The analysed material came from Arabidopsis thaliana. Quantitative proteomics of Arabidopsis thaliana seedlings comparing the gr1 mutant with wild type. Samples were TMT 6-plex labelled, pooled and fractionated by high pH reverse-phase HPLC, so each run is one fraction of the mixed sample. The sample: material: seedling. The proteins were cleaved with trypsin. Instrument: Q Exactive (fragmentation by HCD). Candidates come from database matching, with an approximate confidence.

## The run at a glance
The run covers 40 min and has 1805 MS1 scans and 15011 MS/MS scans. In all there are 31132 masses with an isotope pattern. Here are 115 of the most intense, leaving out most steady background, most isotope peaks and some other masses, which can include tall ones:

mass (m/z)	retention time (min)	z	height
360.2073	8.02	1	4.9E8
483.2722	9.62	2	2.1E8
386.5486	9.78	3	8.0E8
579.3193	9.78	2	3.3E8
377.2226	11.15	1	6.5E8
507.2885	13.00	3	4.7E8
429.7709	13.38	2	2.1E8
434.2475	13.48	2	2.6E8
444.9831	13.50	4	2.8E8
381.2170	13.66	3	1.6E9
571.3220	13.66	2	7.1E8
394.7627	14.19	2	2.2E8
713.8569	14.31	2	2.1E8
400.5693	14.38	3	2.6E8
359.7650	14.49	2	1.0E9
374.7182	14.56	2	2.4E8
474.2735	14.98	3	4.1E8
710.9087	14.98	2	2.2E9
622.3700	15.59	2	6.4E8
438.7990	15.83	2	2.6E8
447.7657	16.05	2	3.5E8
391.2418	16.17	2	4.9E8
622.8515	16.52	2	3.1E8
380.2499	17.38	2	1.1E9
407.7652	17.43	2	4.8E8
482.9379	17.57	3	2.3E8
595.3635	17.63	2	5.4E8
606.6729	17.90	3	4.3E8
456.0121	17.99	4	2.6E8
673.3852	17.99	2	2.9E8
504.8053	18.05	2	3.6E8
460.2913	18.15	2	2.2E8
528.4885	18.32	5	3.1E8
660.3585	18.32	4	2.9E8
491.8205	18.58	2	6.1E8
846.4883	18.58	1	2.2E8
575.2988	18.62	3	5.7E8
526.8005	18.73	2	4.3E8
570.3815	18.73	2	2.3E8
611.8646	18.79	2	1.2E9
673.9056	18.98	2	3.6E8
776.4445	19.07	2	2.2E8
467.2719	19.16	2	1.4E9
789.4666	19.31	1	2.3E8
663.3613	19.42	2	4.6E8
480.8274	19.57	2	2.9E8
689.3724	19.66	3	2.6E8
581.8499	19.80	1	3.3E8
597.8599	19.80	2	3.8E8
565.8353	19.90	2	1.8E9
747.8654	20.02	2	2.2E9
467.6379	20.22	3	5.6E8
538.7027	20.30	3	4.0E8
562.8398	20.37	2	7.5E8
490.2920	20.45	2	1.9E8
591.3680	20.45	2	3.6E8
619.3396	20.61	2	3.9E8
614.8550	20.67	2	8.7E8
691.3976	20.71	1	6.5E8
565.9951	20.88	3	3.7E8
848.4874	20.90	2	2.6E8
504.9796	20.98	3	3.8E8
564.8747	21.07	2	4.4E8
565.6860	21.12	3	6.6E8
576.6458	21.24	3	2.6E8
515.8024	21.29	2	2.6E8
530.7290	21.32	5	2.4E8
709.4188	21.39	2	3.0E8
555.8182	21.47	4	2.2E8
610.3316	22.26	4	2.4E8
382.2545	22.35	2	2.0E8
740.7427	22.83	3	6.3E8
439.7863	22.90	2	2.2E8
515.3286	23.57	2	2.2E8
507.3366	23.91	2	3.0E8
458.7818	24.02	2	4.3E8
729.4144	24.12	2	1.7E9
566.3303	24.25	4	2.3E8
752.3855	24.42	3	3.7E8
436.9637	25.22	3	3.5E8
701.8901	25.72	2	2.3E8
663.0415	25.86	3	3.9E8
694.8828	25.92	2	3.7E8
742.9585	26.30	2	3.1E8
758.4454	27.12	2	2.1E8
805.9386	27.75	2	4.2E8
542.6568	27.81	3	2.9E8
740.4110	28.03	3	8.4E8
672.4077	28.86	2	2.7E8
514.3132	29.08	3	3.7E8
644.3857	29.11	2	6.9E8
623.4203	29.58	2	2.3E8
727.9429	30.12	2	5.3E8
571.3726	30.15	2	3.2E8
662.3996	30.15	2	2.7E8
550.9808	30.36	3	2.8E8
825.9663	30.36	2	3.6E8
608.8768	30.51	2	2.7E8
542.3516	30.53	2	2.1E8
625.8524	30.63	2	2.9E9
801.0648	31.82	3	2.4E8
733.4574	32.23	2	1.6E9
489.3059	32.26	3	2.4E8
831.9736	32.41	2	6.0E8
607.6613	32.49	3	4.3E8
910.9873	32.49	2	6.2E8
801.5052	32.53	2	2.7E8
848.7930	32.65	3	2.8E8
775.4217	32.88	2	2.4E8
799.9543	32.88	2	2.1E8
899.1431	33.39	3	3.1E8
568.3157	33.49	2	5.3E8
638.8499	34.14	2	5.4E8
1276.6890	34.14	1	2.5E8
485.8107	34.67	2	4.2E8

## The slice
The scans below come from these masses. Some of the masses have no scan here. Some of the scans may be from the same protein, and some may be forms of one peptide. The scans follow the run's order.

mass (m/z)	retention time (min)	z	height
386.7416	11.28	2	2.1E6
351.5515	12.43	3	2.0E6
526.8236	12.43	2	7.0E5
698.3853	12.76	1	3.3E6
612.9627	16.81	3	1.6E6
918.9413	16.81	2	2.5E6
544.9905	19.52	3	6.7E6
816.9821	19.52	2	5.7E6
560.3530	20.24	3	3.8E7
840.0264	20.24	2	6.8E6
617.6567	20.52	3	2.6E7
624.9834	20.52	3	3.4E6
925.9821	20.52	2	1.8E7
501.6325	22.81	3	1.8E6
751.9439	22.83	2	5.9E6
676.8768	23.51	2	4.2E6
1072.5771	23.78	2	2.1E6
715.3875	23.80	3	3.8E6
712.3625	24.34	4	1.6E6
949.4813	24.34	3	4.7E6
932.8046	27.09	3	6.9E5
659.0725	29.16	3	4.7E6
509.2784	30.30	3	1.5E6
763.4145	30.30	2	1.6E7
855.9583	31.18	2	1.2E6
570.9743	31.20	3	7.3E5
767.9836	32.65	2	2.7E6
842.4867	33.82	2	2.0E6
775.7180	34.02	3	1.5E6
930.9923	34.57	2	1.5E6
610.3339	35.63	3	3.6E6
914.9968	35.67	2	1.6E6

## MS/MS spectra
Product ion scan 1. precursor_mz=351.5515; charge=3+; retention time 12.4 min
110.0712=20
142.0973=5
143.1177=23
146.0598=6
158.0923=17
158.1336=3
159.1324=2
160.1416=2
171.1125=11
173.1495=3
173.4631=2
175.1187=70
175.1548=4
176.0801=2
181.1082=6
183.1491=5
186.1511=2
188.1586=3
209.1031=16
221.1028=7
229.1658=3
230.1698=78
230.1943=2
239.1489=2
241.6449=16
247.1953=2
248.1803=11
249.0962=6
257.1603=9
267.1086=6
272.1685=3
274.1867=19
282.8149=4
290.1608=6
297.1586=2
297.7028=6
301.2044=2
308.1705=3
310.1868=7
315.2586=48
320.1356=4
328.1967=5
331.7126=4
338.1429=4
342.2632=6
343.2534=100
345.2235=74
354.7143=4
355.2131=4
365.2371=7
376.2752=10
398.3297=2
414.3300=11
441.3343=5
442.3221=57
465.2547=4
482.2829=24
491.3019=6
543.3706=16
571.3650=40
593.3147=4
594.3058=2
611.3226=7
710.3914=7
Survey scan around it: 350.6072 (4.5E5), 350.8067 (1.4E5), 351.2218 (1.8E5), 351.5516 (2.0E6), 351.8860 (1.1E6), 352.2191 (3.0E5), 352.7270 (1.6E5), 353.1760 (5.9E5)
Identified fragments:
immonium H: 110.0712
int. AV-CO: 143.1177
y1-NH3: 158.0923
int. AV: 171.1125
y1: 175.1187
int. HA-CO: 181.1082
int. HA: 209.1031
cleaved tag: 230.1698
y4++: 241.6449
int. EH-H2O: 249.0962
y2-NH3: 257.1603
int. EH: 267.1086
y2: 274.1867
y5-H2O++: 297.1586
int. HAV: 308.1705
a1: 315.2586
int. EHA-H2O: 320.1356
y3-NH3: 328.1967
int. EHA: 338.1429
b1: 343.2534
y3: 345.2235
b4++: 354.7143
a2: 414.3300
b2: 442.3221
y4-NH3: 465.2547
y4: 482.2829
a3: 543.3706
b3: 571.3650
y5-H2O: 593.3147
y5: 611.3226
y6: 710.3914
Proposed peptides: {"(+229.16)-IVEHAVR": "confident, 99%"}
Protein: Large ribosomal subunit protein uL13c (RPL13, Q9SYL9)

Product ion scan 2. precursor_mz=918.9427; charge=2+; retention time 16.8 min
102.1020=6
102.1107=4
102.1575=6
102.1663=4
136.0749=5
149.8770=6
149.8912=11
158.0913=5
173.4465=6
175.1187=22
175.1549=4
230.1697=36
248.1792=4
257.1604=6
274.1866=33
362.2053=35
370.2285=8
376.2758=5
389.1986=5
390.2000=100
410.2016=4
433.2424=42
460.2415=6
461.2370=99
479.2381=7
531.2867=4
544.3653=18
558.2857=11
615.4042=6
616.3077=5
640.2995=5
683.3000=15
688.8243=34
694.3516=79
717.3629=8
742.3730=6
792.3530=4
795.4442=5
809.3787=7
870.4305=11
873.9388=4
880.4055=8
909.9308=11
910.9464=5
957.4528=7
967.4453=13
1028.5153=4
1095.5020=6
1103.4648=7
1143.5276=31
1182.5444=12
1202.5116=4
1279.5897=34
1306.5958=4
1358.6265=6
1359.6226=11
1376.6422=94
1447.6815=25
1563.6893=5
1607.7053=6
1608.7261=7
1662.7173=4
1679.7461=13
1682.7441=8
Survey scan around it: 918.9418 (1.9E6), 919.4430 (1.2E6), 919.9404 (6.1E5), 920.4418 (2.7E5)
Identified fragments:
immonium Y: 136.0749
y1-NH3: 158.0913
y1: 175.1187
cleaved tag: 230.1697
y2-NH3: 257.1604
y2: 274.1866
a1: 362.2053
b1: 390.2000
int. PPSQ: 410.2016
a2: 433.2424
b2: 461.2370
y5: 531.2867
b3: 558.2857
y12++: 640.2995
y13++: 688.8243
y6: 694.3516
b5: 742.3730
y7-NH3: 792.3530
y7: 809.3787
b6: 870.4305
y8: 880.4055
parent-H2O++: 909.9308
y9: 967.4453
y10: 1095.5020
b9: 1143.5276
y11: 1182.5444
y12: 1279.5897
b10: 1306.5958
y13-H2O: 1358.6265
b11-H2O: 1359.6226
y13: 1376.6422
y14: 1447.6815
b13: 1563.6893
Proposed peptides: {"(+229.16)-C(+57.02)APPSQSADYAGEVR": "confident, 99%"}
Protein: hypothetical protein (AT9943_LOCUS8909, A0A7G2EFF7)

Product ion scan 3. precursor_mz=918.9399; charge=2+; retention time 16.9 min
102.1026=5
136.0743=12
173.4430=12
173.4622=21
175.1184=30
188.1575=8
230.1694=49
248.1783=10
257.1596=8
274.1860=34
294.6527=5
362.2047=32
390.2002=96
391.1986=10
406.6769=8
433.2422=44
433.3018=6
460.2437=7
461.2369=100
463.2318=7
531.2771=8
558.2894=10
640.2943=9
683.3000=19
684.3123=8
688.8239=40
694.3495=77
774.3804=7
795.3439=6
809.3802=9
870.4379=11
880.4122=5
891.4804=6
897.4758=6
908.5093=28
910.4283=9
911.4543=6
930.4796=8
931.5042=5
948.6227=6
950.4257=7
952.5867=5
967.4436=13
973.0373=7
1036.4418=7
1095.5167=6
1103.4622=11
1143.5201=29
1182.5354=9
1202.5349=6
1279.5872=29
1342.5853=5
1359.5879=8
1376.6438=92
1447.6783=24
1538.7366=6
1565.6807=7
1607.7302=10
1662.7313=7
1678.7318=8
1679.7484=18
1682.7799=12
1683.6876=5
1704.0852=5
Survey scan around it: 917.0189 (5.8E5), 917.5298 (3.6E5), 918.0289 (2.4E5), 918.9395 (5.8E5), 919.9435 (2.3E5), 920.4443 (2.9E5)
Same precursor as scan 2 and at about the same time. The peaks in common include scan 2's y8, y9, y11, y12, y12++, y13, y13++ and y14.
Identified fragments:
immonium Y: 136.0743
y1: 175.1184
cleaved tag: 230.1694
y2-NH3: 257.1596
y2: 274.1860
a1: 362.2047
b1: 390.2002
a2: 433.2422
b2: 461.2369
b3: 558.2894
y12++: 640.2943
y13++: 688.8239
y6: 694.3495
y7: 809.3802
b6: 870.4379
y8: 880.4122
parent-NH3++: 910.4283
y9-NH3: 950.4257
y9: 967.4436
b9: 1143.5201
y11: 1182.5354
y12: 1279.5872
y13: 1376.6438
y14: 1447.6783
Proposed peptides: {"(+229.16)-C(+57.02)APPSQSADYAGEVR": "confident, 99%"}
Protein: hypothetical protein (AT9943_LOCUS8909, A0A7G2EFF7)

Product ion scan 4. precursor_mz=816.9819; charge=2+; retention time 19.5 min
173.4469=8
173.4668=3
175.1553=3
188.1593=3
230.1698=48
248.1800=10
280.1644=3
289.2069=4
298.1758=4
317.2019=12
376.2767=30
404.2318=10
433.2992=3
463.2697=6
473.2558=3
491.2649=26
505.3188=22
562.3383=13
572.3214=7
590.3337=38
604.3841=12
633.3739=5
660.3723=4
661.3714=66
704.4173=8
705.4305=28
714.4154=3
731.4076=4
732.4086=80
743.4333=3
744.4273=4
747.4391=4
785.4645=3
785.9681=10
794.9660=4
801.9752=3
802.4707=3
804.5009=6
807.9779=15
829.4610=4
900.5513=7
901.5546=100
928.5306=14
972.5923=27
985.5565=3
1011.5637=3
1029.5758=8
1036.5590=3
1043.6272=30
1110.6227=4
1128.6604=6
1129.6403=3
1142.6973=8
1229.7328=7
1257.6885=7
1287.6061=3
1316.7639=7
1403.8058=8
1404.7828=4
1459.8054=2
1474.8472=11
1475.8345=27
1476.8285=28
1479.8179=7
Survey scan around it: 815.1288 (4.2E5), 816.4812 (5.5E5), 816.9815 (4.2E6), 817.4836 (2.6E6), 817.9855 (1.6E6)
Identified fragments:
cleaved tag: 230.1698
int. PVT-H2O: 280.1644
a1: 289.2069
int. PVT: 298.1758
b1: 317.2019
y1: 376.2767
b2: 404.2318
a3: 463.2697
b3-H2O: 473.2558
b3: 491.2649
y2: 505.3188
a4: 562.3383
b4-H2O: 572.3214
b4: 590.3337
y3: 604.3841
a5: 633.3739
b5: 661.3714
a6: 704.4173
y4: 705.4305
b6: 732.4086
y5: 804.5009
parent-H2O++: 807.9779
b7: 829.4610
y6: 901.5546
b8: 928.5306
y7: 972.5923
b9-H2O: 1011.5637
b9: 1029.5758
y8: 1043.6272
y9: 1142.6973
y10: 1229.7328
b11: 1257.6885
y11: 1316.7639
Proposed peptides: {"(+229.16)-SSSVAAPVTVEK(+229.16)": "confident, 99%"}
Protein: WAS/WASL-interacting family protein (At1g55160, F4HYQ1)

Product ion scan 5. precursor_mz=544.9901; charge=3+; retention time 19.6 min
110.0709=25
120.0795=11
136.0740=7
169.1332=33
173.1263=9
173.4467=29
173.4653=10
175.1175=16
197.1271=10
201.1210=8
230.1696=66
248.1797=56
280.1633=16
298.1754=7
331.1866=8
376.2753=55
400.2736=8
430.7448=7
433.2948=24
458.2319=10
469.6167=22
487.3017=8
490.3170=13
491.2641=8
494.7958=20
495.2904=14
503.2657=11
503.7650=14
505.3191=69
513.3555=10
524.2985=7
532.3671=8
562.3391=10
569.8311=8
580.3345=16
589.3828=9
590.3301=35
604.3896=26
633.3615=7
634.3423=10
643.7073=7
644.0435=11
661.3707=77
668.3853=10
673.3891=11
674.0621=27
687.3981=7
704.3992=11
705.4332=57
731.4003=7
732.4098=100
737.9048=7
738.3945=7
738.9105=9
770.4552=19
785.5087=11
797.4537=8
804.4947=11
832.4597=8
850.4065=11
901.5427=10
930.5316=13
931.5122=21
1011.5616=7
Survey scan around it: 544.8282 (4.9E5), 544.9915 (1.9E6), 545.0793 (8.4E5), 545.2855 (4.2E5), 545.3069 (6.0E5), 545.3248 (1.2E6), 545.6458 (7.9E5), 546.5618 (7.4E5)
The same neutral mass as scan 4, at another charge and at about the same time. Recurring here: scan 4's b5, b6, y1, y2, y3, y4, y5 and y6.
Identified fragments:
cleaved tag: 230.1696
int. PVT-H2O: 280.1633
int. PVT: 298.1754
y1: 376.2753
y2-H2O: 487.3017
b3: 491.2641
y2: 505.3191
a4: 562.3391
b4: 590.3301
y3: 604.3896
b5: 661.3707
y4: 705.4332
b6: 732.4098
y5: 804.4947
y6: 901.5427
b9-H2O: 1011.5616
Proposed peptides: {"(+229.16)-SSSVAAPVTVEK(+229.16)": "confident, 99%"}
Protein: WAS/WASL-interacting family protein (At1g55160, F4HYQ1)

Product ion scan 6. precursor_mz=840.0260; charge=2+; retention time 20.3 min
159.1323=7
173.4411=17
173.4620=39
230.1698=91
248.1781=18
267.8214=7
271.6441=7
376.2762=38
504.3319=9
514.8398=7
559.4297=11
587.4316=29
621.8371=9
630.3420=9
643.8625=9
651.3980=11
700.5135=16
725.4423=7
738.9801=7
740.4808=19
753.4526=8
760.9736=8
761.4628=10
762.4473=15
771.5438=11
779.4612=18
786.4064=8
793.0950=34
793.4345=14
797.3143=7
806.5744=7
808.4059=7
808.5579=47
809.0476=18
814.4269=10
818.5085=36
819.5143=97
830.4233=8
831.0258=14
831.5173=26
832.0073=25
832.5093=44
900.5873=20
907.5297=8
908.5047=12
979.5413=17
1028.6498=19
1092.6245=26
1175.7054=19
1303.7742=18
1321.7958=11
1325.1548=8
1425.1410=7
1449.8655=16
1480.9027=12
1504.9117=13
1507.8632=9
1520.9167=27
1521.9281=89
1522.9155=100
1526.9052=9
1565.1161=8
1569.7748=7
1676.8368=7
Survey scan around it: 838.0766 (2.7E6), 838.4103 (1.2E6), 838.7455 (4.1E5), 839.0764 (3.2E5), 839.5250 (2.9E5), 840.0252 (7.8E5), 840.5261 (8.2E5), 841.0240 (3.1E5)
Identified fragments:
cleaved tag: 230.1698
y1: 376.2762
y2: 504.3319
a1: 559.4297
b1: 587.4316
y3: 651.3980
b2: 700.5135
b3: 771.5438
y4: 779.4612
parent-H2O++: 831.0258
parent-NH3++: 831.5173
b4: 900.5873
y5: 908.5047
y6: 979.5413
b5: 1028.6498
y7: 1092.6245
b6: 1175.7054
b7: 1303.7742
Proposed peptides: {"(+229.16)-K(+229.16)LAEQFQK(+229.16)": "confident, 99%"}
Protein: Basic transcription factor 3 (BTF3, Q9SMW7) (or a close relative)

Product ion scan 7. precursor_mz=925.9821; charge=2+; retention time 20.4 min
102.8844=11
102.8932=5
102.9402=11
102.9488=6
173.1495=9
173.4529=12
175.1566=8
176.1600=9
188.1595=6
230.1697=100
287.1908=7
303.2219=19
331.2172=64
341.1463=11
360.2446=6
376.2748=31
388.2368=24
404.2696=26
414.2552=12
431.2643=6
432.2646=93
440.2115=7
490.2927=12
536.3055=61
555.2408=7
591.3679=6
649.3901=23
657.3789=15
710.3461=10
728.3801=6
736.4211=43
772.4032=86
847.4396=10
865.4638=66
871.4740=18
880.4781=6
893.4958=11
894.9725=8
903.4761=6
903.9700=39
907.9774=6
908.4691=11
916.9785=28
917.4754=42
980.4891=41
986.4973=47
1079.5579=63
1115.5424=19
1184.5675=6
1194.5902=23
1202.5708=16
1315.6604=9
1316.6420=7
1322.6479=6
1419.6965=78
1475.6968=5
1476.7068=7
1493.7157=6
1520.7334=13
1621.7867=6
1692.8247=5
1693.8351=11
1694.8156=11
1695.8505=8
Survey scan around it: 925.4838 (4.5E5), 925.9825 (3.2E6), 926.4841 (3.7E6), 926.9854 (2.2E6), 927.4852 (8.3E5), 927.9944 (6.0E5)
Identified fragments:
cleaved tag: 230.1697
a1: 303.2219
b1: 331.2172
int. PQD: 341.1463
y1: 376.2748
a2: 404.2696
b2-H2O: 414.2552
b2: 432.2646
int. PQDV: 440.2115
y2: 536.3055
int. PQDVD: 555.2408
y3: 649.3901
b4: 657.3789
y10++: 710.3461
y4: 736.4211
b5: 772.4032
y5: 865.4638
b6: 871.4740
parent-H2O++: 916.9785
parent-NH3++: 917.4754
y6: 980.4891
b7: 986.4973
y7: 1079.5579
b8: 1115.5424
b9-H2O: 1184.5675
y8: 1194.5902
b9: 1202.5708
b10: 1315.6604
y9: 1322.6479
y10: 1419.6965
b11: 1475.6968
b11 isotope: 1476.7068
y11: 1520.7334
Proposed peptides: {"(+229.16)-TTPQDVDESIC(+57.02)K(+229.16)": "confident, 99%"}
Protein: Small ribosomal subunit protein uS15z (RPS13A, P59223)

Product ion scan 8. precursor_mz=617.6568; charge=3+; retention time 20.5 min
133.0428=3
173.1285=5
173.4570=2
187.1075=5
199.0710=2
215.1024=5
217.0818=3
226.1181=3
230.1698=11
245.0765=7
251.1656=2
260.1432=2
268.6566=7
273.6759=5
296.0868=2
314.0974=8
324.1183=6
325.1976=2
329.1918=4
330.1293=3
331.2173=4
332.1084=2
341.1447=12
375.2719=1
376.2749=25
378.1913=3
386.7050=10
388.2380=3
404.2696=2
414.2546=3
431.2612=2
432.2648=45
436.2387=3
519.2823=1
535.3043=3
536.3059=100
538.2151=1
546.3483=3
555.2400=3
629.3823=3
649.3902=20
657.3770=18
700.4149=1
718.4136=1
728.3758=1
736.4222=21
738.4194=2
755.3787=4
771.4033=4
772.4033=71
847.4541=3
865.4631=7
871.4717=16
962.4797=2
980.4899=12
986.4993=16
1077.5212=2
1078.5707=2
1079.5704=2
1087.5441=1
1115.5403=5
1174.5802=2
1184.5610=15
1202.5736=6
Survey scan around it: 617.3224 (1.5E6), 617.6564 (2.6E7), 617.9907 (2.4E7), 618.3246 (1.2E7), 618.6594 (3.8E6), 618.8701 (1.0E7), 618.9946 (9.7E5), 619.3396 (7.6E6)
Same neutral mass as scan 7, at another charge and at about the same time. Recurring here: that scan's b8, b9, y1, y2, y3, y4, y5 and y6.
Identified fragments:
immonium C(cam): 133.0428
int. DV-CO: 187.1075
int. ES-H2O: 199.0710
int. DV: 215.1024
int. ES: 217.0818
int. PQ: 226.1181
cleaved tag: 230.1698
int. DE: 245.0765
y2-NH3++: 260.1432
y2++: 268.6566
int. DES-H2O: 314.0974
y3++: 325.1976
int. DVD: 330.1293
b1: 331.2173
int. DES: 332.1084
int. PQD: 341.1447
y1: 376.2749
a2: 404.2696
b2-H2O: 414.2546
b2: 432.2648
y2-NH3: 519.2823
y2: 536.3059
int. PQDVD: 555.2400
a4: 629.3823
y3: 649.3902
b4: 657.3770
y4-H2O: 718.4136
y4: 736.4222
b5-NH3: 755.3787
b5: 772.4033
y5-H2O: 847.4541
y5: 865.4631
b6: 871.4717
y6-H2O: 962.4797
y6: 980.4899
b7: 986.4993
a8: 1087.5441
b8: 1115.5403
a9: 1174.5802
b9-H2O: 1184.5610
b9: 1202.5736
Proposed peptides: {"(+229.16)-TTPQDVDESIC(+57.02)K(+229.16)": "confident, 99%"}
Protein: Small ribosomal subunit protein uS15z (RPS13A, P59223)

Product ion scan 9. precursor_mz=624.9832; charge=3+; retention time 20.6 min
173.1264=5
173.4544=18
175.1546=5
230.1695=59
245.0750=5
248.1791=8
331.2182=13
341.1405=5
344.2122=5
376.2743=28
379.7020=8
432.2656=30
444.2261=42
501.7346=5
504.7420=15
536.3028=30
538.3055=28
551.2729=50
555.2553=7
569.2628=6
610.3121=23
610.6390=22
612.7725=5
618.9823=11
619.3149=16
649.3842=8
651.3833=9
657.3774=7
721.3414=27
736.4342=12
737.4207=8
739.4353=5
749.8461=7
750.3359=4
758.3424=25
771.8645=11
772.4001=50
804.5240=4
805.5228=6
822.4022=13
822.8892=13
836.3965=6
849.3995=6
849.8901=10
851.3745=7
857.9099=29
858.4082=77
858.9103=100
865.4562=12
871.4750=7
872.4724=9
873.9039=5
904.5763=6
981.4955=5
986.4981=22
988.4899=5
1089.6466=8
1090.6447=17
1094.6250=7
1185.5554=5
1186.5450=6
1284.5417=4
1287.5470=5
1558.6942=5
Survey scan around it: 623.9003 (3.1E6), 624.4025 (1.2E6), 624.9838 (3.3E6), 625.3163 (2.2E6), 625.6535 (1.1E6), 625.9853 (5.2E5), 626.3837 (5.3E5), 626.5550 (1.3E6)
Against scan 7, the neutral mass is about 21.98 Da heavier. Shared peaks include that scan's b4, b5, b6, b7, y1, y2, y3 and y4. Moved by the same mass, divided by the ion's charge: scan 7's y10++ to 721.3414.
Identified fragments:
cleaved tag: 230.1695
b1: 331.2182
y1: 376.2743
b2: 432.2656
y5++: 444.2261
y6++: 501.7346
y2: 536.3028
y7++: 551.2729
parent-H2O+++: 618.9823
parent-NH3+++: 619.3149
y3: 649.3842
b4: 657.3774
y10++: 721.3414
y4: 736.4342
y11++: 771.8645
b5: 772.4001
b6: 871.4750
b7: 986.4981
Proposed peptides: {"(+229.16)-TTPQDVDESIC(+57.02)K(+229.16), carrying a sodium ion in place of a proton (+21.982 Da) at an undetermined site": "fairly confident, 90%"}
Protein: Small ribosomal subunit protein uS15z (RPS13A, P59223)

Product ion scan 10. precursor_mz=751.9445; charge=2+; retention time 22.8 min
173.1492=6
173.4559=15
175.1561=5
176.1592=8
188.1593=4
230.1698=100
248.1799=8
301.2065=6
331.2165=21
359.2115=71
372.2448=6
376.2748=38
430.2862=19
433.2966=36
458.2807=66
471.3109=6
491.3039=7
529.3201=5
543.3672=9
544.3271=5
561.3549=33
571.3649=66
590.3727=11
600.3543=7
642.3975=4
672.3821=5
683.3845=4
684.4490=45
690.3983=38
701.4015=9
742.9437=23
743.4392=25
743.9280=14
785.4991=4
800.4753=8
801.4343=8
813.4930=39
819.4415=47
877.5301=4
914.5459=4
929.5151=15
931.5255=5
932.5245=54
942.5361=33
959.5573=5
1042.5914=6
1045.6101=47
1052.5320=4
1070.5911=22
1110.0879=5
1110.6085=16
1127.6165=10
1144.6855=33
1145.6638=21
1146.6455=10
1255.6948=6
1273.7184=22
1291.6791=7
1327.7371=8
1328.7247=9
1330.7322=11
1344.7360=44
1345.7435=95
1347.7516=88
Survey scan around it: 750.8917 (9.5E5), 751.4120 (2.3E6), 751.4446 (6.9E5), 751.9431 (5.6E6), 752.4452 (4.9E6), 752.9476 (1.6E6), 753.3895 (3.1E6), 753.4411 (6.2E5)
Identified fragments:
cleaved tag: 230.1698
a1: 331.2165
b1: 359.2115
y1: 376.2748
a2: 430.2862
y2: 433.2966
b2: 458.2807
a3: 543.3672
y3-NH3: 544.3271
y3: 561.3549
b3: 571.3649
y4-H2O: 672.3821
b4: 684.4490
y4: 690.3983
parent-H2O++: 742.9437
parent-H2O++ isotope: 743.4392
a5: 785.4991
y5-H2O: 801.4343
b5: 813.4930
y5: 819.4415
y6: 932.5245
b6: 942.5361
a7: 1042.5914
y7: 1045.6101
b7: 1070.5911
b8: 1127.6165
y8: 1144.6855
Proposed peptides: {"(+229.16)-EVLLEEQGK(+229.16)": "confident, 99%"}
Protein: Eukaryotic translation initiation factor 4B2 (EIF4B2, Q9SAD7) (or a close relative)

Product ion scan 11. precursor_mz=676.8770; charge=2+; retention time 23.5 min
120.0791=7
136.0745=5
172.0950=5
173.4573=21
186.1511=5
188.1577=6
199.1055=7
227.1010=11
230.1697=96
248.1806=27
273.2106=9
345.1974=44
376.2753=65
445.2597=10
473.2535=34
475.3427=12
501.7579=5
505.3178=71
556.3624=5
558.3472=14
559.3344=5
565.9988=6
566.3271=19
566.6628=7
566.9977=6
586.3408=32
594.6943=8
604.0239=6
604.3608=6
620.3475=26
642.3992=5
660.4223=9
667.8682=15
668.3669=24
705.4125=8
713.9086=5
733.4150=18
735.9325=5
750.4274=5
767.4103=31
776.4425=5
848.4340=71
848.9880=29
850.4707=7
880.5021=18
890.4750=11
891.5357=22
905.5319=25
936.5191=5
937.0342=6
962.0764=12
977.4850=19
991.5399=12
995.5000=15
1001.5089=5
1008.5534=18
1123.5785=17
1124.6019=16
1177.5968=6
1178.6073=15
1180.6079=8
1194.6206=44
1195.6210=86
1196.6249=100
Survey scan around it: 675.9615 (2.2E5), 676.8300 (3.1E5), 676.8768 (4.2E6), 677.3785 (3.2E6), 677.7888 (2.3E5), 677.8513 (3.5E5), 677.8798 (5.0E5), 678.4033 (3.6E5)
Identified fragments:
immonium F: 120.0791
cleaved tag: 230.1697
b1: 345.1974
y1: 376.2753
a2: 445.2597
b2: 473.2535
y2: 505.3178
a3: 558.3472
b3: 586.3408
y3: 620.3475
parent-H2O++: 667.8682
parent-NH3++: 668.3669
a4: 705.4125
b4: 733.4150
y4: 767.4103
b5: 848.4340
y5: 880.5021
b6: 977.4850
y6-NH3: 991.5399
y6: 1008.5534
Proposed peptides: {"(+229.16)-DQLFDEK(+229.16)": "confident, 99%"}
Protein: Heavy metal transport/detoxification superfamily protein (At4g16380, A0A1P8B9B2)

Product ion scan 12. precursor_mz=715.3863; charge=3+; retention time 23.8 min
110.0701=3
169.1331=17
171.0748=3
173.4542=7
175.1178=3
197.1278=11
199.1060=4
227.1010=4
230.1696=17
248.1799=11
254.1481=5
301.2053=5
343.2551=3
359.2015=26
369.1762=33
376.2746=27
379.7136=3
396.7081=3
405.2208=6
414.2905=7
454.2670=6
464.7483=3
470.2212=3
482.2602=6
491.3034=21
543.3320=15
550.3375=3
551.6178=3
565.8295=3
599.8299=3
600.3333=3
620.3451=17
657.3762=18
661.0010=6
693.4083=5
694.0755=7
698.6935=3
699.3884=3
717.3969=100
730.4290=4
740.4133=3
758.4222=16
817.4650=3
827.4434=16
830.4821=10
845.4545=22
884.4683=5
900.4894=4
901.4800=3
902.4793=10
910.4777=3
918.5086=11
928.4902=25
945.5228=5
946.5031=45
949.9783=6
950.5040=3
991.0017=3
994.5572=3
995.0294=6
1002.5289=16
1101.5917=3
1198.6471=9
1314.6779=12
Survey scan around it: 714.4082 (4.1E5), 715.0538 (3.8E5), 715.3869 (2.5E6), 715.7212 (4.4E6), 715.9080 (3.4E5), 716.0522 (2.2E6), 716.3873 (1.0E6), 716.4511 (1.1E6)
Identified fragments:
int. PV-CO: 169.1331
int. PV: 197.1278
int. TP: 199.1060
int. PE: 227.1010
cleaved tag: 230.1696
int. PVG: 254.1481
b1: 301.2053
y4++: 359.2015
int. PVGD: 369.1762
y1: 376.2746
b2: 414.2905
y6-NH3++: 464.7483
int. PVGDL: 482.2602
y2: 491.3034
b3: 543.3320
y9++: 599.8299
y9++ isotope: 600.3333
y3: 620.3451
b4: 657.3762
y4-H2O: 699.3884
y4: 717.3969
a5: 730.4290
b5-H2O: 740.4133
b5: 758.4222
a6: 817.4650
b6-H2O: 827.4434
y5: 830.4821
b6: 845.4545
a7: 918.5086
b7-H2O: 928.4902
b7: 946.5031
y7: 1002.5289
y8: 1101.5917
y9: 1198.6471
b11: 1314.6779
Proposed peptides: {"(+229.16)-ALENTSTPVGDLPEDK(+229.16)": "confident, 99%"}
Protein: Tripeptidyl-peptidase 2 (TPP2, F4JVN6)

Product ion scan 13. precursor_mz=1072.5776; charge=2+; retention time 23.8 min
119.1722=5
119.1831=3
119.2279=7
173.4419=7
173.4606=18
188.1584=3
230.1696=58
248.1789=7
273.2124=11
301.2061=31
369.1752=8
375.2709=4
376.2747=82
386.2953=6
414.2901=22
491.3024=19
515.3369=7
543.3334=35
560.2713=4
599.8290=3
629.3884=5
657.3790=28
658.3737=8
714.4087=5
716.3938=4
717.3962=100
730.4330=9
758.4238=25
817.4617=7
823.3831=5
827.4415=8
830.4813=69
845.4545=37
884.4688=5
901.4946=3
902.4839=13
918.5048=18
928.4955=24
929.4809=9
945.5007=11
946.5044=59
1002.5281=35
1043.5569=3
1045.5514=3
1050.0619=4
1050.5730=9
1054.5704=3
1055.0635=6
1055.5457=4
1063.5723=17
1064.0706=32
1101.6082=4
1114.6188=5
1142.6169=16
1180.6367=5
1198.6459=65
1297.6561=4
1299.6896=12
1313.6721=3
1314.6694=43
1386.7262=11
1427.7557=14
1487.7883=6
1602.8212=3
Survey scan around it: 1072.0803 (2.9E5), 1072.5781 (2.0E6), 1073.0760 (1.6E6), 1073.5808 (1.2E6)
The same neutral mass as scan 12, in a different charge state and at about the same time. Shared peaks include that scan's y1, y2, y4, y5, y7, y8, y9 and y9++.
Identified fragments:
cleaved tag: 230.1696
a1: 273.2124
b1: 301.2061
int. PVGD: 369.1752
y1: 376.2747
a2: 386.2953
b2: 414.2901
y2: 491.3024
a3: 515.3369
b3: 543.3334
y9++: 599.8290
b4: 657.3790
y4: 717.3962
a5: 730.4330
b5: 758.4238
a6: 817.4617
b6-H2O: 827.4415
y5: 830.4813
b6: 845.4545
a7: 918.5048
b7-H2O: 928.4955
b7-NH3: 929.4809
y6: 945.5007
b7: 946.5044
y7: 1002.5281
b8: 1043.5569
parent-H2O++: 1063.5723
parent-NH3++: 1064.0706
y8: 1101.6082
b9: 1142.6169
y9-H2O: 1180.6367
y9: 1198.6459
b11-NH3: 1297.6561
y10: 1299.6896
b11: 1314.6694
y11: 1386.7262
b12: 1427.7557
y12: 1487.7883
Proposed peptides: {"(+229.16)-ALENTSTPVGDLPEDK(+229.16)": "confident, 99%"}
Protein: Tripeptidyl-peptidase 2 (TPP2, F4JVN6)

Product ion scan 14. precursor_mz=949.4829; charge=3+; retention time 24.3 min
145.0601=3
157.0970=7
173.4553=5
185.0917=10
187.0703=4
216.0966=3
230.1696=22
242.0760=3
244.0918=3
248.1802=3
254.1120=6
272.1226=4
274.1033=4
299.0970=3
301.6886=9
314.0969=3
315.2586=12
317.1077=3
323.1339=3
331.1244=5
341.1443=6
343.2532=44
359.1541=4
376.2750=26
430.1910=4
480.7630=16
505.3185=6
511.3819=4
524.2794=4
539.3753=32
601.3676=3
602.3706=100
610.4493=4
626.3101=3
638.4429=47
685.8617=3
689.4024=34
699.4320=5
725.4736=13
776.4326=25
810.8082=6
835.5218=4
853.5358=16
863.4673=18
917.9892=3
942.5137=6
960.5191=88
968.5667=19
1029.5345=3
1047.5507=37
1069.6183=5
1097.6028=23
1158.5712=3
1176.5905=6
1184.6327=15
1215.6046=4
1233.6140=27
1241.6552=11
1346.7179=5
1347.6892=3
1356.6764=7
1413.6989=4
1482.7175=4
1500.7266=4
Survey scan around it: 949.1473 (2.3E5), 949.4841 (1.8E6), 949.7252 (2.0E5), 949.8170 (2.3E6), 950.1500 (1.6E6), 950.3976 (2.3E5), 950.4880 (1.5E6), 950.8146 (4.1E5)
Identified fragments:
int. SG: 145.0601
int. SP-CO: 157.0970
int. SP: 185.0917
int. GE: 187.0703
int. SQ: 216.0966
cleaved tag: 230.1696
int. QD: 244.0918
int. SPS-H2O: 254.1120
int. SPS: 272.1226
int. ESG: 274.1033
y3++: 301.6886
a1: 315.2586
int. SGN(+0.98)G: 317.1077
int. SQD: 331.1244
b1: 343.2532
int. SPSS: 359.1541
y1: 376.2750
int. VSQD: 430.1910
y7++: 480.7630
y2: 505.3185
a3: 511.3819
y8++: 524.2794
b3: 539.3753
y3: 602.3706
a4: 610.4493
int. PVVSQD: 626.3101
b4: 638.4429
y4: 689.4024
b5: 725.4736
y5: 776.4326
b6-H2O: 835.5218
b6: 853.5358
y6: 863.4673
y7-H2O: 942.5137
y7: 960.5191
b7: 968.5667
y8-H2O: 1029.5345
y8: 1047.5507
b8: 1097.6028
y9: 1176.5905
b9: 1184.6327
y10-H2O: 1215.6046
y10: 1233.6140
b10: 1241.6552
b11: 1356.6764
b12: 1413.6989
b13-H2O: 1482.7175
b13: 1500.7266
Proposed peptides: {"(+229.16)-IPVVSQDESGN(+0.98)GSLGESPSSSPEK(+229.16)": "confident, 99%"}
Protein: ADP,ATP carrier protein 1, chloroplastic (AATP1, Q39002)

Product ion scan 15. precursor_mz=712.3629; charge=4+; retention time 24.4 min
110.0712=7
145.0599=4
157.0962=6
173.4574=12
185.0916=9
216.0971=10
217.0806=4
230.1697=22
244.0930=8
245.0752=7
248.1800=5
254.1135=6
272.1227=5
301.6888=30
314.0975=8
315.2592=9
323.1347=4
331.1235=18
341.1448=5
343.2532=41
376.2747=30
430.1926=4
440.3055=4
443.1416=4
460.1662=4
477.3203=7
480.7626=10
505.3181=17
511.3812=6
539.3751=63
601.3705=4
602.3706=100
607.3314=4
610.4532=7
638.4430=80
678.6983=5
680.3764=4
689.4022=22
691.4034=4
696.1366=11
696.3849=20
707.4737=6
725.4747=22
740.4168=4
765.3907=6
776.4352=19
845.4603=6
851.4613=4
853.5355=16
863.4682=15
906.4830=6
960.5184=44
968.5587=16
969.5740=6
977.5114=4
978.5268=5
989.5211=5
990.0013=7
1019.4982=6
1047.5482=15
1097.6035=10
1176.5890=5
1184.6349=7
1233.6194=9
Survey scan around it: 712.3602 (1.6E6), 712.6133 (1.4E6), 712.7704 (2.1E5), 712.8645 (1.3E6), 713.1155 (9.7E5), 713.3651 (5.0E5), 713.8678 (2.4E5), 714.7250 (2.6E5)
The same neutral mass as scan 14, in a different charge state and at about the same time. The peaks in common include scan 14's y4, y5, y6, y7, y7++, y8, y9 and y10.
Identified fragments:
int. SG: 145.0599
int. SP-CO: 157.0962
int. SP: 185.0916
int. SQ: 216.0971
int. ES: 217.0806
cleaved tag: 230.1697
int. QD: 244.0930
int. DE: 245.0752
int. SPS-H2O: 254.1135
int. SPS: 272.1227
y3++: 301.6888
a1: 315.2592
int. SQD: 331.1235
b1: 343.2532
y1: 376.2747
int. VSQD: 430.1926
b2: 440.3055
int. SQDE: 460.1662
y7++: 480.7626
y2: 505.3181
a3: 511.3812
b3: 539.3751
y3: 602.3706
b4: 638.4430
y4: 689.4022
b5: 725.4747
y5: 776.4352
y6-H2O: 845.4603
b6: 853.5355
y6: 863.4682
y7: 960.5184
b7: 968.5587
y8: 1047.5482
b8: 1097.6035
y9: 1176.5890
b9: 1184.6349
y10: 1233.6194
Proposed peptides: {"(+229.16)-IPVVSQDESGN(+0.98)GSLGESPSSSPEK(+229.16)": "fairly confident, 90%"}
Protein: ADP,ATP carrier protein 1, chloroplastic (AATP1, Q39002)

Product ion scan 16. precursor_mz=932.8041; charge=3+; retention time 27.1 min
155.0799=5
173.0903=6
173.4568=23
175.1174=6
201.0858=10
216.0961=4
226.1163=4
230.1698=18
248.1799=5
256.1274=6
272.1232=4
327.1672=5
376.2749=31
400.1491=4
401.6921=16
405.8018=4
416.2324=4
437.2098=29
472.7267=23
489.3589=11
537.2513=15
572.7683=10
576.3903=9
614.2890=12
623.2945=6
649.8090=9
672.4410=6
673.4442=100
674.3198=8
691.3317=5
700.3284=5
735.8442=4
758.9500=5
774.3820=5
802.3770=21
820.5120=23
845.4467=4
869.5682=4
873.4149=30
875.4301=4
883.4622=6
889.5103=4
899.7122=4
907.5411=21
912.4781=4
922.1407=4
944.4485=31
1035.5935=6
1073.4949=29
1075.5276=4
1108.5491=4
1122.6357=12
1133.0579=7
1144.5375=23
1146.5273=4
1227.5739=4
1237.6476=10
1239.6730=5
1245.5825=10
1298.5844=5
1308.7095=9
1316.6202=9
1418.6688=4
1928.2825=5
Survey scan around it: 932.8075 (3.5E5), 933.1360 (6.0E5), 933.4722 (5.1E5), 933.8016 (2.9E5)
Identified fragments:
int. AT-H2O: 155.0799
int. AT: 173.0903
int. AE: 201.0858
int. SQ: 216.0961
cleaved tag: 230.1698
int. AAE: 272.1232
y1: 376.2749
b2: 416.2324
y2: 489.3589
y3: 576.3903
y4: 673.4442
b4: 674.3198
a5: 774.3820
b5: 802.3770
y5: 820.5120
b6: 873.4149
y6: 907.5411
b7: 944.4485
y7: 1035.5935
b8: 1073.4949
y8: 1122.6357
b9: 1144.5375
b10-H2O: 1227.5739
y9: 1237.6476
b10: 1245.5825
y10: 1308.7095
b11: 1316.6202
Proposed peptides: {"(+229.16)-ADEEQAAEATATAADSQSFPSLK(+229.16)": "confident, 99%"}
Protein: Eukaryotic translation initiation factor 4B2 (EIF4B2, Q9SAD7)

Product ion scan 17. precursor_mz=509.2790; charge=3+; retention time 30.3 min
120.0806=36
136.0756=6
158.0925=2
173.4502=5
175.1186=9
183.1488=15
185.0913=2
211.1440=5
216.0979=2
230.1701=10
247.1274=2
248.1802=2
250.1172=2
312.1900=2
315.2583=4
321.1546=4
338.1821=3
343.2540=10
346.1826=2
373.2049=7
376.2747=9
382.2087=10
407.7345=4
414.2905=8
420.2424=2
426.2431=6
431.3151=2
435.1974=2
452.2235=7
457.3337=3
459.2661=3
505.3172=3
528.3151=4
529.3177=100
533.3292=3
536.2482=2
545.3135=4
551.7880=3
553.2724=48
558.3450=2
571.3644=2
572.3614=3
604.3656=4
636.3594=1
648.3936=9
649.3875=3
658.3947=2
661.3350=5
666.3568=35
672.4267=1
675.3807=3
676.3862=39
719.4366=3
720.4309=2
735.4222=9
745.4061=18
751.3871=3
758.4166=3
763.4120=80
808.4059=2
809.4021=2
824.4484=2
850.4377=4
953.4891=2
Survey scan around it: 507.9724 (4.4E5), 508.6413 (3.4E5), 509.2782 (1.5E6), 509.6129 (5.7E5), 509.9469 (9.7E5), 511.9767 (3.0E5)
Identified fragments:
immonium F: 120.0806
immonium Y: 136.0756
y1-NH3: 158.0925
y1: 175.1186
int. PL-CO: 183.1488
int. SP: 185.0913
int. PL: 211.1440
int. TN: 216.0979
cleaved tag: 230.1701
int. PLT: 312.1900
a1: 315.2583
y2-NH3: 321.1546
y2: 338.1821
b1: 343.2540
y6-H2O++: 373.2049
y6++: 382.2087
b2: 414.2905
y3-NH3: 435.1974
y3: 452.2235
b3: 529.3177
y4-NH3: 536.2482
y4: 553.2724
a4: 648.3936
y5: 666.3568
b4: 676.3862
a5: 735.4222
b5-H2O: 745.4061
b5: 763.4120
y7: 850.4377
Proposed peptides: {"(+229.16)-LADFSPLTNYR": "confident, 99%"}
Protein: Tripeptidyl-peptidase 2 (TPP2, F4JVN6)

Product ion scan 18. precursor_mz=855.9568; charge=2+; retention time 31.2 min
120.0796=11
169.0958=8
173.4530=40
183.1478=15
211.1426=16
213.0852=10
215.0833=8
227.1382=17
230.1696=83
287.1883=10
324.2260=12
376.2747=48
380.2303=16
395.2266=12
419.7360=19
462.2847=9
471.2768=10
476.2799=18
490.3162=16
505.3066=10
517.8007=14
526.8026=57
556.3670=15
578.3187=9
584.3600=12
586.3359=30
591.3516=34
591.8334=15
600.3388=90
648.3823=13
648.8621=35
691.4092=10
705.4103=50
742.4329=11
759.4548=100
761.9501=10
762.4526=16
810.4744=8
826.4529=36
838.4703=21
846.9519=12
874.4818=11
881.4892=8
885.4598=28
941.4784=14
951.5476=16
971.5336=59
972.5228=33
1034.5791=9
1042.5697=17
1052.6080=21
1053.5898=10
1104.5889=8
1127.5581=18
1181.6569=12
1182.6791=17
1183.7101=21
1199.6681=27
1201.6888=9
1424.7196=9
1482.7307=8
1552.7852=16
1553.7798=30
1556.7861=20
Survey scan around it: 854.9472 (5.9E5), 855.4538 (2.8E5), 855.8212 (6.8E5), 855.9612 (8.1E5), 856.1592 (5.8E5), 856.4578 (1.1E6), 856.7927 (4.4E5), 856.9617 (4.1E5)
Identified fragments:
immonium F: 120.0796
cleaved tag: 230.1696
b1: 287.1883
y1: 376.2747
b3: 471.2768
a4: 556.3670
b4: 584.3600
y5: 826.4529
parent-H2O++: 846.9519
b6: 885.4598
y6: 941.4784
y7: 1127.5581
y10: 1424.7196
Proposed peptides: {"(+229.16)-GPSIWDSFSEK(+229.16)": "fairly confident, 90%"}
Protein: Beta-glucosidase 16 (BGLU16, Q9M1D0)

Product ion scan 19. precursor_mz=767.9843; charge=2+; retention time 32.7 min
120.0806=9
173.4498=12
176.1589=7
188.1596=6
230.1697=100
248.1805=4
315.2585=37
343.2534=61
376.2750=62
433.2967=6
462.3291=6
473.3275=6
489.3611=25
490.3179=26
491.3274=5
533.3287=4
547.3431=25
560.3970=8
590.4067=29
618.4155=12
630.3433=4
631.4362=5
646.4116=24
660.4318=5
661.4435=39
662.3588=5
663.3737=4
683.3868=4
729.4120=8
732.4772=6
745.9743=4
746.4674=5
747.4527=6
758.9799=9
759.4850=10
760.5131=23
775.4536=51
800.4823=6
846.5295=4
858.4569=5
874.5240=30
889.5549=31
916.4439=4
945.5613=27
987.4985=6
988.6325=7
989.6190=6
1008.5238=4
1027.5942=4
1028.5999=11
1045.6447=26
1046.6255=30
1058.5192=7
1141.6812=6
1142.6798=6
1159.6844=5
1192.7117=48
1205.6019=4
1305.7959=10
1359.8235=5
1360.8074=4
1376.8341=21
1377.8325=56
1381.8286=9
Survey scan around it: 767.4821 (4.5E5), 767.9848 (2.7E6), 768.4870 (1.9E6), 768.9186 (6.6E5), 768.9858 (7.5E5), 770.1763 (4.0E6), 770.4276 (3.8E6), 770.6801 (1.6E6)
Identified fragments:
immonium F: 120.0806
cleaved tag: 230.1697
a1: 315.2585
b1: 343.2534
y1: 376.2750
a2: 462.3291
y2: 489.3611
b2: 490.3179
b3: 547.3431
y3: 590.4067
a4: 618.4155
b4: 646.4116
y4: 661.4435
parent-H2O++: 758.9799
parent-H2O++ isotope: 759.4850
y5: 760.5131
b5: 775.4536
a6: 846.5295
b6: 874.5240
y6: 889.5549
b7: 945.5613
b8-H2O: 1028.5999
y8: 1045.6447
b9-H2O: 1141.6812
b9-H2O isotope: 1142.6798
b9: 1159.6844
y9: 1192.7117
Proposed peptides: {"(+229.16)-IFGVEVATLK(+229.16)": "confident, 99%"}
Protein: ADP,ATP carrier protein 1, chloroplastic (AATP1, Q39002)

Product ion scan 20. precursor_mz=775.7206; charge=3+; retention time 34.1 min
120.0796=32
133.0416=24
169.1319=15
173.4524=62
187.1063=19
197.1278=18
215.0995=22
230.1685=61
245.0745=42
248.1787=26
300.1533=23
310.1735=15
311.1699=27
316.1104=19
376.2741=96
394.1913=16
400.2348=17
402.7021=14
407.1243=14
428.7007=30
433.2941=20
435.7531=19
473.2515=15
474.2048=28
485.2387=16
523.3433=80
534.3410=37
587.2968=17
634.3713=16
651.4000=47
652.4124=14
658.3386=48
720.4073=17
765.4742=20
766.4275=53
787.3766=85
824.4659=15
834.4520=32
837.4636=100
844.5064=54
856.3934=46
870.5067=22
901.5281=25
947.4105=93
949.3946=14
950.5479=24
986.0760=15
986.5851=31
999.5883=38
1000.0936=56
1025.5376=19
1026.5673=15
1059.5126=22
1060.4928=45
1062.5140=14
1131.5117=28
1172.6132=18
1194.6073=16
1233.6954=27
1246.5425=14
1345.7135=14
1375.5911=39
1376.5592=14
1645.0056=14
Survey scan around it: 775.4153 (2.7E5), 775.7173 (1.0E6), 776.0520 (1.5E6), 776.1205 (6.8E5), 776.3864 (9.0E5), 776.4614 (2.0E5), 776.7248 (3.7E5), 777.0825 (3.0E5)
Identified fragments:
immonium F: 120.0796
immonium C(cam): 133.0416
cleaved tag: 230.1685
int. DE: 245.0745
int. LAD: 300.1533
int. ADE: 316.1104
y1: 376.2741
b2: 473.2515
y2: 523.3433
b3: 587.2968
y3-NH3: 634.3713
y3: 651.4000
b4: 658.3386
y4: 766.4275
b5: 787.3766
y5: 837.4636
b6: 947.4105
y6: 950.5479
b7: 1060.4928
b8: 1131.5117
y8: 1194.6073
b9: 1246.5425
b10: 1375.5911
Proposed peptides: {"(+229.16)-NENAEC(+57.02)LADEIADQFK(+229.16)": "confident, 99%"}
Protein: Uncharacterized GPI-anchored protein At3g06035 (At3g06035, Q84MC0)

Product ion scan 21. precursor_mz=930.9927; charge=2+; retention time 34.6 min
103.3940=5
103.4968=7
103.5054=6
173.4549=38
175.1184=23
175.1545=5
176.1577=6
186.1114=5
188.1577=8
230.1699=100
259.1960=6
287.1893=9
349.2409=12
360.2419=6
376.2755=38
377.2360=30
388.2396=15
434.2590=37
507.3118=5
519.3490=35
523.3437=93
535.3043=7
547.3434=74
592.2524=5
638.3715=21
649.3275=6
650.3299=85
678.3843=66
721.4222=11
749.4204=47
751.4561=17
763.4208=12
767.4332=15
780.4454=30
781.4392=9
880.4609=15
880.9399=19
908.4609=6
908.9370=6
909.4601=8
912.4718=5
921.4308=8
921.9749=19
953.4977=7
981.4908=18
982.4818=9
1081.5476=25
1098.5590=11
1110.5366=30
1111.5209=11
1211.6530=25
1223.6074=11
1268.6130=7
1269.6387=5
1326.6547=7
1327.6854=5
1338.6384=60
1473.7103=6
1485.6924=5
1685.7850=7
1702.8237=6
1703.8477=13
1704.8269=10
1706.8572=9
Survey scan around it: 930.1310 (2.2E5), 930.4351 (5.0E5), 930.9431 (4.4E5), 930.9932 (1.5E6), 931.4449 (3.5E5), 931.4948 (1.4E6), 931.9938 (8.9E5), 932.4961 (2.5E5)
Identified fragments:
cleaved tag: 230.1699
a1: 259.1960
b1: 287.1893
a2: 360.2419
y1: 376.2755
b2: 388.2396
a3: 507.3118
y2: 523.3437
b3: 535.3043
y3: 638.3715
b4: 650.3299
y4: 751.4561
b5: 763.4208
parent-H2O++: 921.9749
a6: 953.4977
b6: 981.4908
y6-NH3: 1081.5476
y6: 1098.5590
b7: 1110.5366
y7: 1211.6530
b8: 1223.6074
y8: 1326.6547
b9: 1338.6384
b10: 1485.6924
Proposed peptides: {"(+229.16)-GTFDLW(+31.99)ELDFK(+229.16)": "fairly confident, 90%"}
Protein: Beta carbonic anhydrase 4 (BCA4, Q94CE4) (or a close relative)

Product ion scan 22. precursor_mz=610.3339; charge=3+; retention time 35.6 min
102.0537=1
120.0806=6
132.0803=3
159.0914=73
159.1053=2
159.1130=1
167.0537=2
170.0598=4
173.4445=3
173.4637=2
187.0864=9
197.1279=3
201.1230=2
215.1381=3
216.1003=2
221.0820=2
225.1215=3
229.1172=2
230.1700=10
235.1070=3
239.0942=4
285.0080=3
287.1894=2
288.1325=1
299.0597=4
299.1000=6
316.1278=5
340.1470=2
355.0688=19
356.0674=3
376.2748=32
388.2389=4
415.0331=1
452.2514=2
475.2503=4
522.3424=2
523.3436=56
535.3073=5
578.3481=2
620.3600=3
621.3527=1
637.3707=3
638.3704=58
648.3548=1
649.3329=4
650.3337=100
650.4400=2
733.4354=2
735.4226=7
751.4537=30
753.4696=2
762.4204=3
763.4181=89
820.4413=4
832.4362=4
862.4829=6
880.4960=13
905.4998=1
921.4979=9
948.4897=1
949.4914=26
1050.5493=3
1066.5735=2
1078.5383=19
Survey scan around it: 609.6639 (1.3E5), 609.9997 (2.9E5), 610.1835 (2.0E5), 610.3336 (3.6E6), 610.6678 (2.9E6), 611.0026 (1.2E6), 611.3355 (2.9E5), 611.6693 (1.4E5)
Relative to scan 21, this peptide measures about 31.99 Da lighter. Shared peaks include that scan's b2, b3, b4, b5, y1, y2, y3 and y4. Moved by the same mass: scan 21's b6 to 949.4914, b7 to 1078.5383, y6 to 1066.5735.
Identified fragments:
immonium E: 102.0537
immonium F: 120.0806
immonium W: 159.0914
int. DL-CO: 201.1230
int. DL: 229.1172
cleaved tag: 230.1700
b1: 287.1894
int. WE-CO: 288.1325
int. WE: 316.1278
y1: 376.2748
b2: 388.2389
y2: 523.3436
b3: 535.3073
y3-H2O: 620.3600
y3: 638.3704
b4: 650.3337
a5: 735.4226
y4: 751.4537
b5: 763.4181
y5-H2O: 862.4829
y5: 880.4960
a6: 921.4979
b6: 949.4914
a7: 1050.5493
y6: 1066.5735
b7: 1078.5383
Proposed peptides: {"(+229.16)-GTFDLWELDFK(+229.16)": "confident, 99%"}
Protein: Beta carbonic anhydrase 4 (BCA4, Q94CE4) (or a close relative)

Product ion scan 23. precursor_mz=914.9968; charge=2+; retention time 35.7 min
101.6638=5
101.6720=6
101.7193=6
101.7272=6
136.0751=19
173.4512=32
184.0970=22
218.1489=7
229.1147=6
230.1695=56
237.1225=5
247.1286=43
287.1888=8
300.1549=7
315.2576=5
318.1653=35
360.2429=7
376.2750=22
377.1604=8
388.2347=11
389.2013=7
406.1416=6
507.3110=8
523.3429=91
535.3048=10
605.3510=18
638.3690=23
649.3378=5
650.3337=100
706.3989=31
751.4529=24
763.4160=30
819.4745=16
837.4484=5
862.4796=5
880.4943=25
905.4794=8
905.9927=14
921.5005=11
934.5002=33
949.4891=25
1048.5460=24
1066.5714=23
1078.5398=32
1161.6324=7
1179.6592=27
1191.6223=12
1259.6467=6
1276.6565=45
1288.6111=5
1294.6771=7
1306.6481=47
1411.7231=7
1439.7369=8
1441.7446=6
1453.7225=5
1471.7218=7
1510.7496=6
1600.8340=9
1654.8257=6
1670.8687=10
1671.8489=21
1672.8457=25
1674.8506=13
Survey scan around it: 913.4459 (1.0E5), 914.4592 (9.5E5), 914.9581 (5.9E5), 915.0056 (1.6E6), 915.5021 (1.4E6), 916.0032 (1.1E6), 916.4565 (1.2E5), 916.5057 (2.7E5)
The same neutral mass as scan 22, in a different charge state and at about the same time. Recurring here: that scan's b6, b7, y1, y2, y3, y4, y5 and y6.
Identified fragments:
cleaved tag: 230.1695
b1: 287.1888
a2: 360.2429
y1: 376.2750
b2: 388.2347
a3: 507.3110
y2: 523.3429
b3: 535.3048
y3: 638.3690
b4: 650.3337
y4: 751.4529
b5: 763.4160
y5-H2O: 862.4796
y5: 880.4943
parent-H2O++: 905.9927
a6: 921.5005
b6: 949.4891
y6: 1066.5714
b7: 1078.5398
y7: 1179.6592
b8: 1191.6223
y8: 1294.6771
b9: 1306.6481
y9: 1441.7446
b10: 1453.7225
Proposed peptides: {"(+229.16)-GTFDLWELDFK(+229.16)": "confident, 99%"}
Protein: Beta carbonic anhydrase 4 (BCA4, Q94CE4) (or a close relative)

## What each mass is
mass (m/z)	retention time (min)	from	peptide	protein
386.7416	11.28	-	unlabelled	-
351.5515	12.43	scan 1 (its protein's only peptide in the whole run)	(+229.16)-IVEHAVR	RPL13 (rests on one peptide)
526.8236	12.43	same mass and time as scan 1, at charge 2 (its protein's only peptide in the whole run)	(+229.16)-IVEHAVR	RPL13 (rests on one peptide)
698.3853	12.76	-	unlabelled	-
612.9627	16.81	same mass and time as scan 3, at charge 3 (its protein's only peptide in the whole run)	(+229.16)-C(+57.02)APPSQSADYAGEVR	hypothetical protein (A0A7G2EFF7) (rests on one peptide)
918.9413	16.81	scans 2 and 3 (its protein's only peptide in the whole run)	(+229.16)-C(+57.02)APPSQSADYAGEVR	hypothetical protein (A0A7G2EFF7) (rests on one peptide)
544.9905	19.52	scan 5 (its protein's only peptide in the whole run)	(+229.16)-SSSVAAPVTVEK(+229.16)	WAS/WASL-interacting family protein (F4HYQ1) (rests on one peptide)
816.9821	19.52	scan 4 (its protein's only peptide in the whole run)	(+229.16)-SSSVAAPVTVEK(+229.16)	WAS/WASL-interacting family protein (F4HYQ1) (rests on one peptide)
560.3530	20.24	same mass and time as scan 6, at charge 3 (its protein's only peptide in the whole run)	(+229.16)-K(+229.16)LAEQFQK(+229.16)	BTF3 (or a close relative) (rests on one peptide)
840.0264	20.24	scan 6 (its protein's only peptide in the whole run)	(+229.16)-K(+229.16)LAEQFQK(+229.16)	BTF3 (or a close relative) (rests on one peptide)
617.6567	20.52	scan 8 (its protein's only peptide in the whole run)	(+229.16)-TTPQDVDESIC(+57.02)K(+229.16)	RPS13A (rests on one peptide)
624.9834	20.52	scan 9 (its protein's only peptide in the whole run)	(+229.16)-TTPQDVDESIC(+57.02)K(+229.16) with a sodium ion in place of a proton (+21.982 Da) (unlocalised)	RPS13A (rests on one peptide)
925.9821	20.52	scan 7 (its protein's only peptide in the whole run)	(+229.16)-TTPQDVDESIC(+57.02)K(+229.16)	RPS13A (rests on one peptide)
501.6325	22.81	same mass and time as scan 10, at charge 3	(+229.16)-EVLLEEQGK(+229.16)	EIF4B2 (or a close relative)
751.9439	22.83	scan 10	(+229.16)-EVLLEEQGK(+229.16)	EIF4B2 (or a close relative)
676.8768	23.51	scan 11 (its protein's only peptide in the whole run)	(+229.16)-DQLFDEK(+229.16)	Heavy metal transport/detoxification superfamily protein (A0A1P8B9B2) (rests on one peptide)
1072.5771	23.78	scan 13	(+229.16)-ALENTSTPVGDLPEDK(+229.16)	TPP2
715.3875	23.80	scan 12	(+229.16)-ALENTSTPVGDLPEDK(+229.16)	TPP2
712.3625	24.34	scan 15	(+229.16)-IPVVSQDESGN(+0.98)GSLGESPSSSPEK(+229.16)	AATP1
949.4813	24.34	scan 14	(+229.16)-IPVVSQDESGN(+0.98)GSLGESPSSSPEK(+229.16)	AATP1
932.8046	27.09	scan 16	(+229.16)-ADEEQAAEATATAADSQSFPSLK(+229.16)	EIF4B2
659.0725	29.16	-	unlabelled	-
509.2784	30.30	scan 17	(+229.16)-LADFSPLTNYR	TPP2
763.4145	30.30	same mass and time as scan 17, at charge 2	(+229.16)-LADFSPLTNYR	TPP2
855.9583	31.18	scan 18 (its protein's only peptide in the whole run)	(+229.16)-GPSIWDSFSEK(+229.16)	BGLU16 (rests on one peptide)
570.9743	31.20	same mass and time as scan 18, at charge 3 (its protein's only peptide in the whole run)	(+229.16)-GPSIWDSFSEK(+229.16)	BGLU16 (rests on one peptide)
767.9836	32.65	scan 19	(+229.16)-IFGVEVATLK(+229.16)	AATP1
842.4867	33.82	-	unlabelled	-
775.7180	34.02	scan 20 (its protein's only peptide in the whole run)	(+229.16)-NENAEC(+57.02)LADEIADQFK(+229.16)	At3g06035 (rests on one peptide)
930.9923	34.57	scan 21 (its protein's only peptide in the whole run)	(+229.16)-GTFDLW(+31.99)ELDFK(+229.16)	BCA4 (or a close relative) (rests on one peptide)
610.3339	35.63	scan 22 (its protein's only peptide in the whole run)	(+229.16)-GTFDLWELDFK(+229.16)	BCA4 (or a close relative) (rests on one peptide)
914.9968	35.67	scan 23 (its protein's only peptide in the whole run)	(+229.16)-GTFDLWELDFK(+229.16)	BCA4 (or a close relative) (rests on one peptide)

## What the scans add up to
- Scans 10 and 16: 2 peptides of Eukaryotic translation initiation factor 4B2 (EIF4B2, Q9SAD7). These scans cover residues 18-40 and 373-381 of its 549 residues. 1 of the peptides could also come from a close relative.
- Scans 12, 13 and 17: 2 peptides of Tripeptidyl-peptidase 2 (TPP2, F4JVN6). These scans cover residues 326-336 and 590-605 of its 1380 residues.
- Scans 14, 15 and 19: 2 peptides of ADP,ATP carrier protein 1, chloroplastic (AATP1, Q39002). These scans cover residues 105-114 and 595-618 of its 624 residues.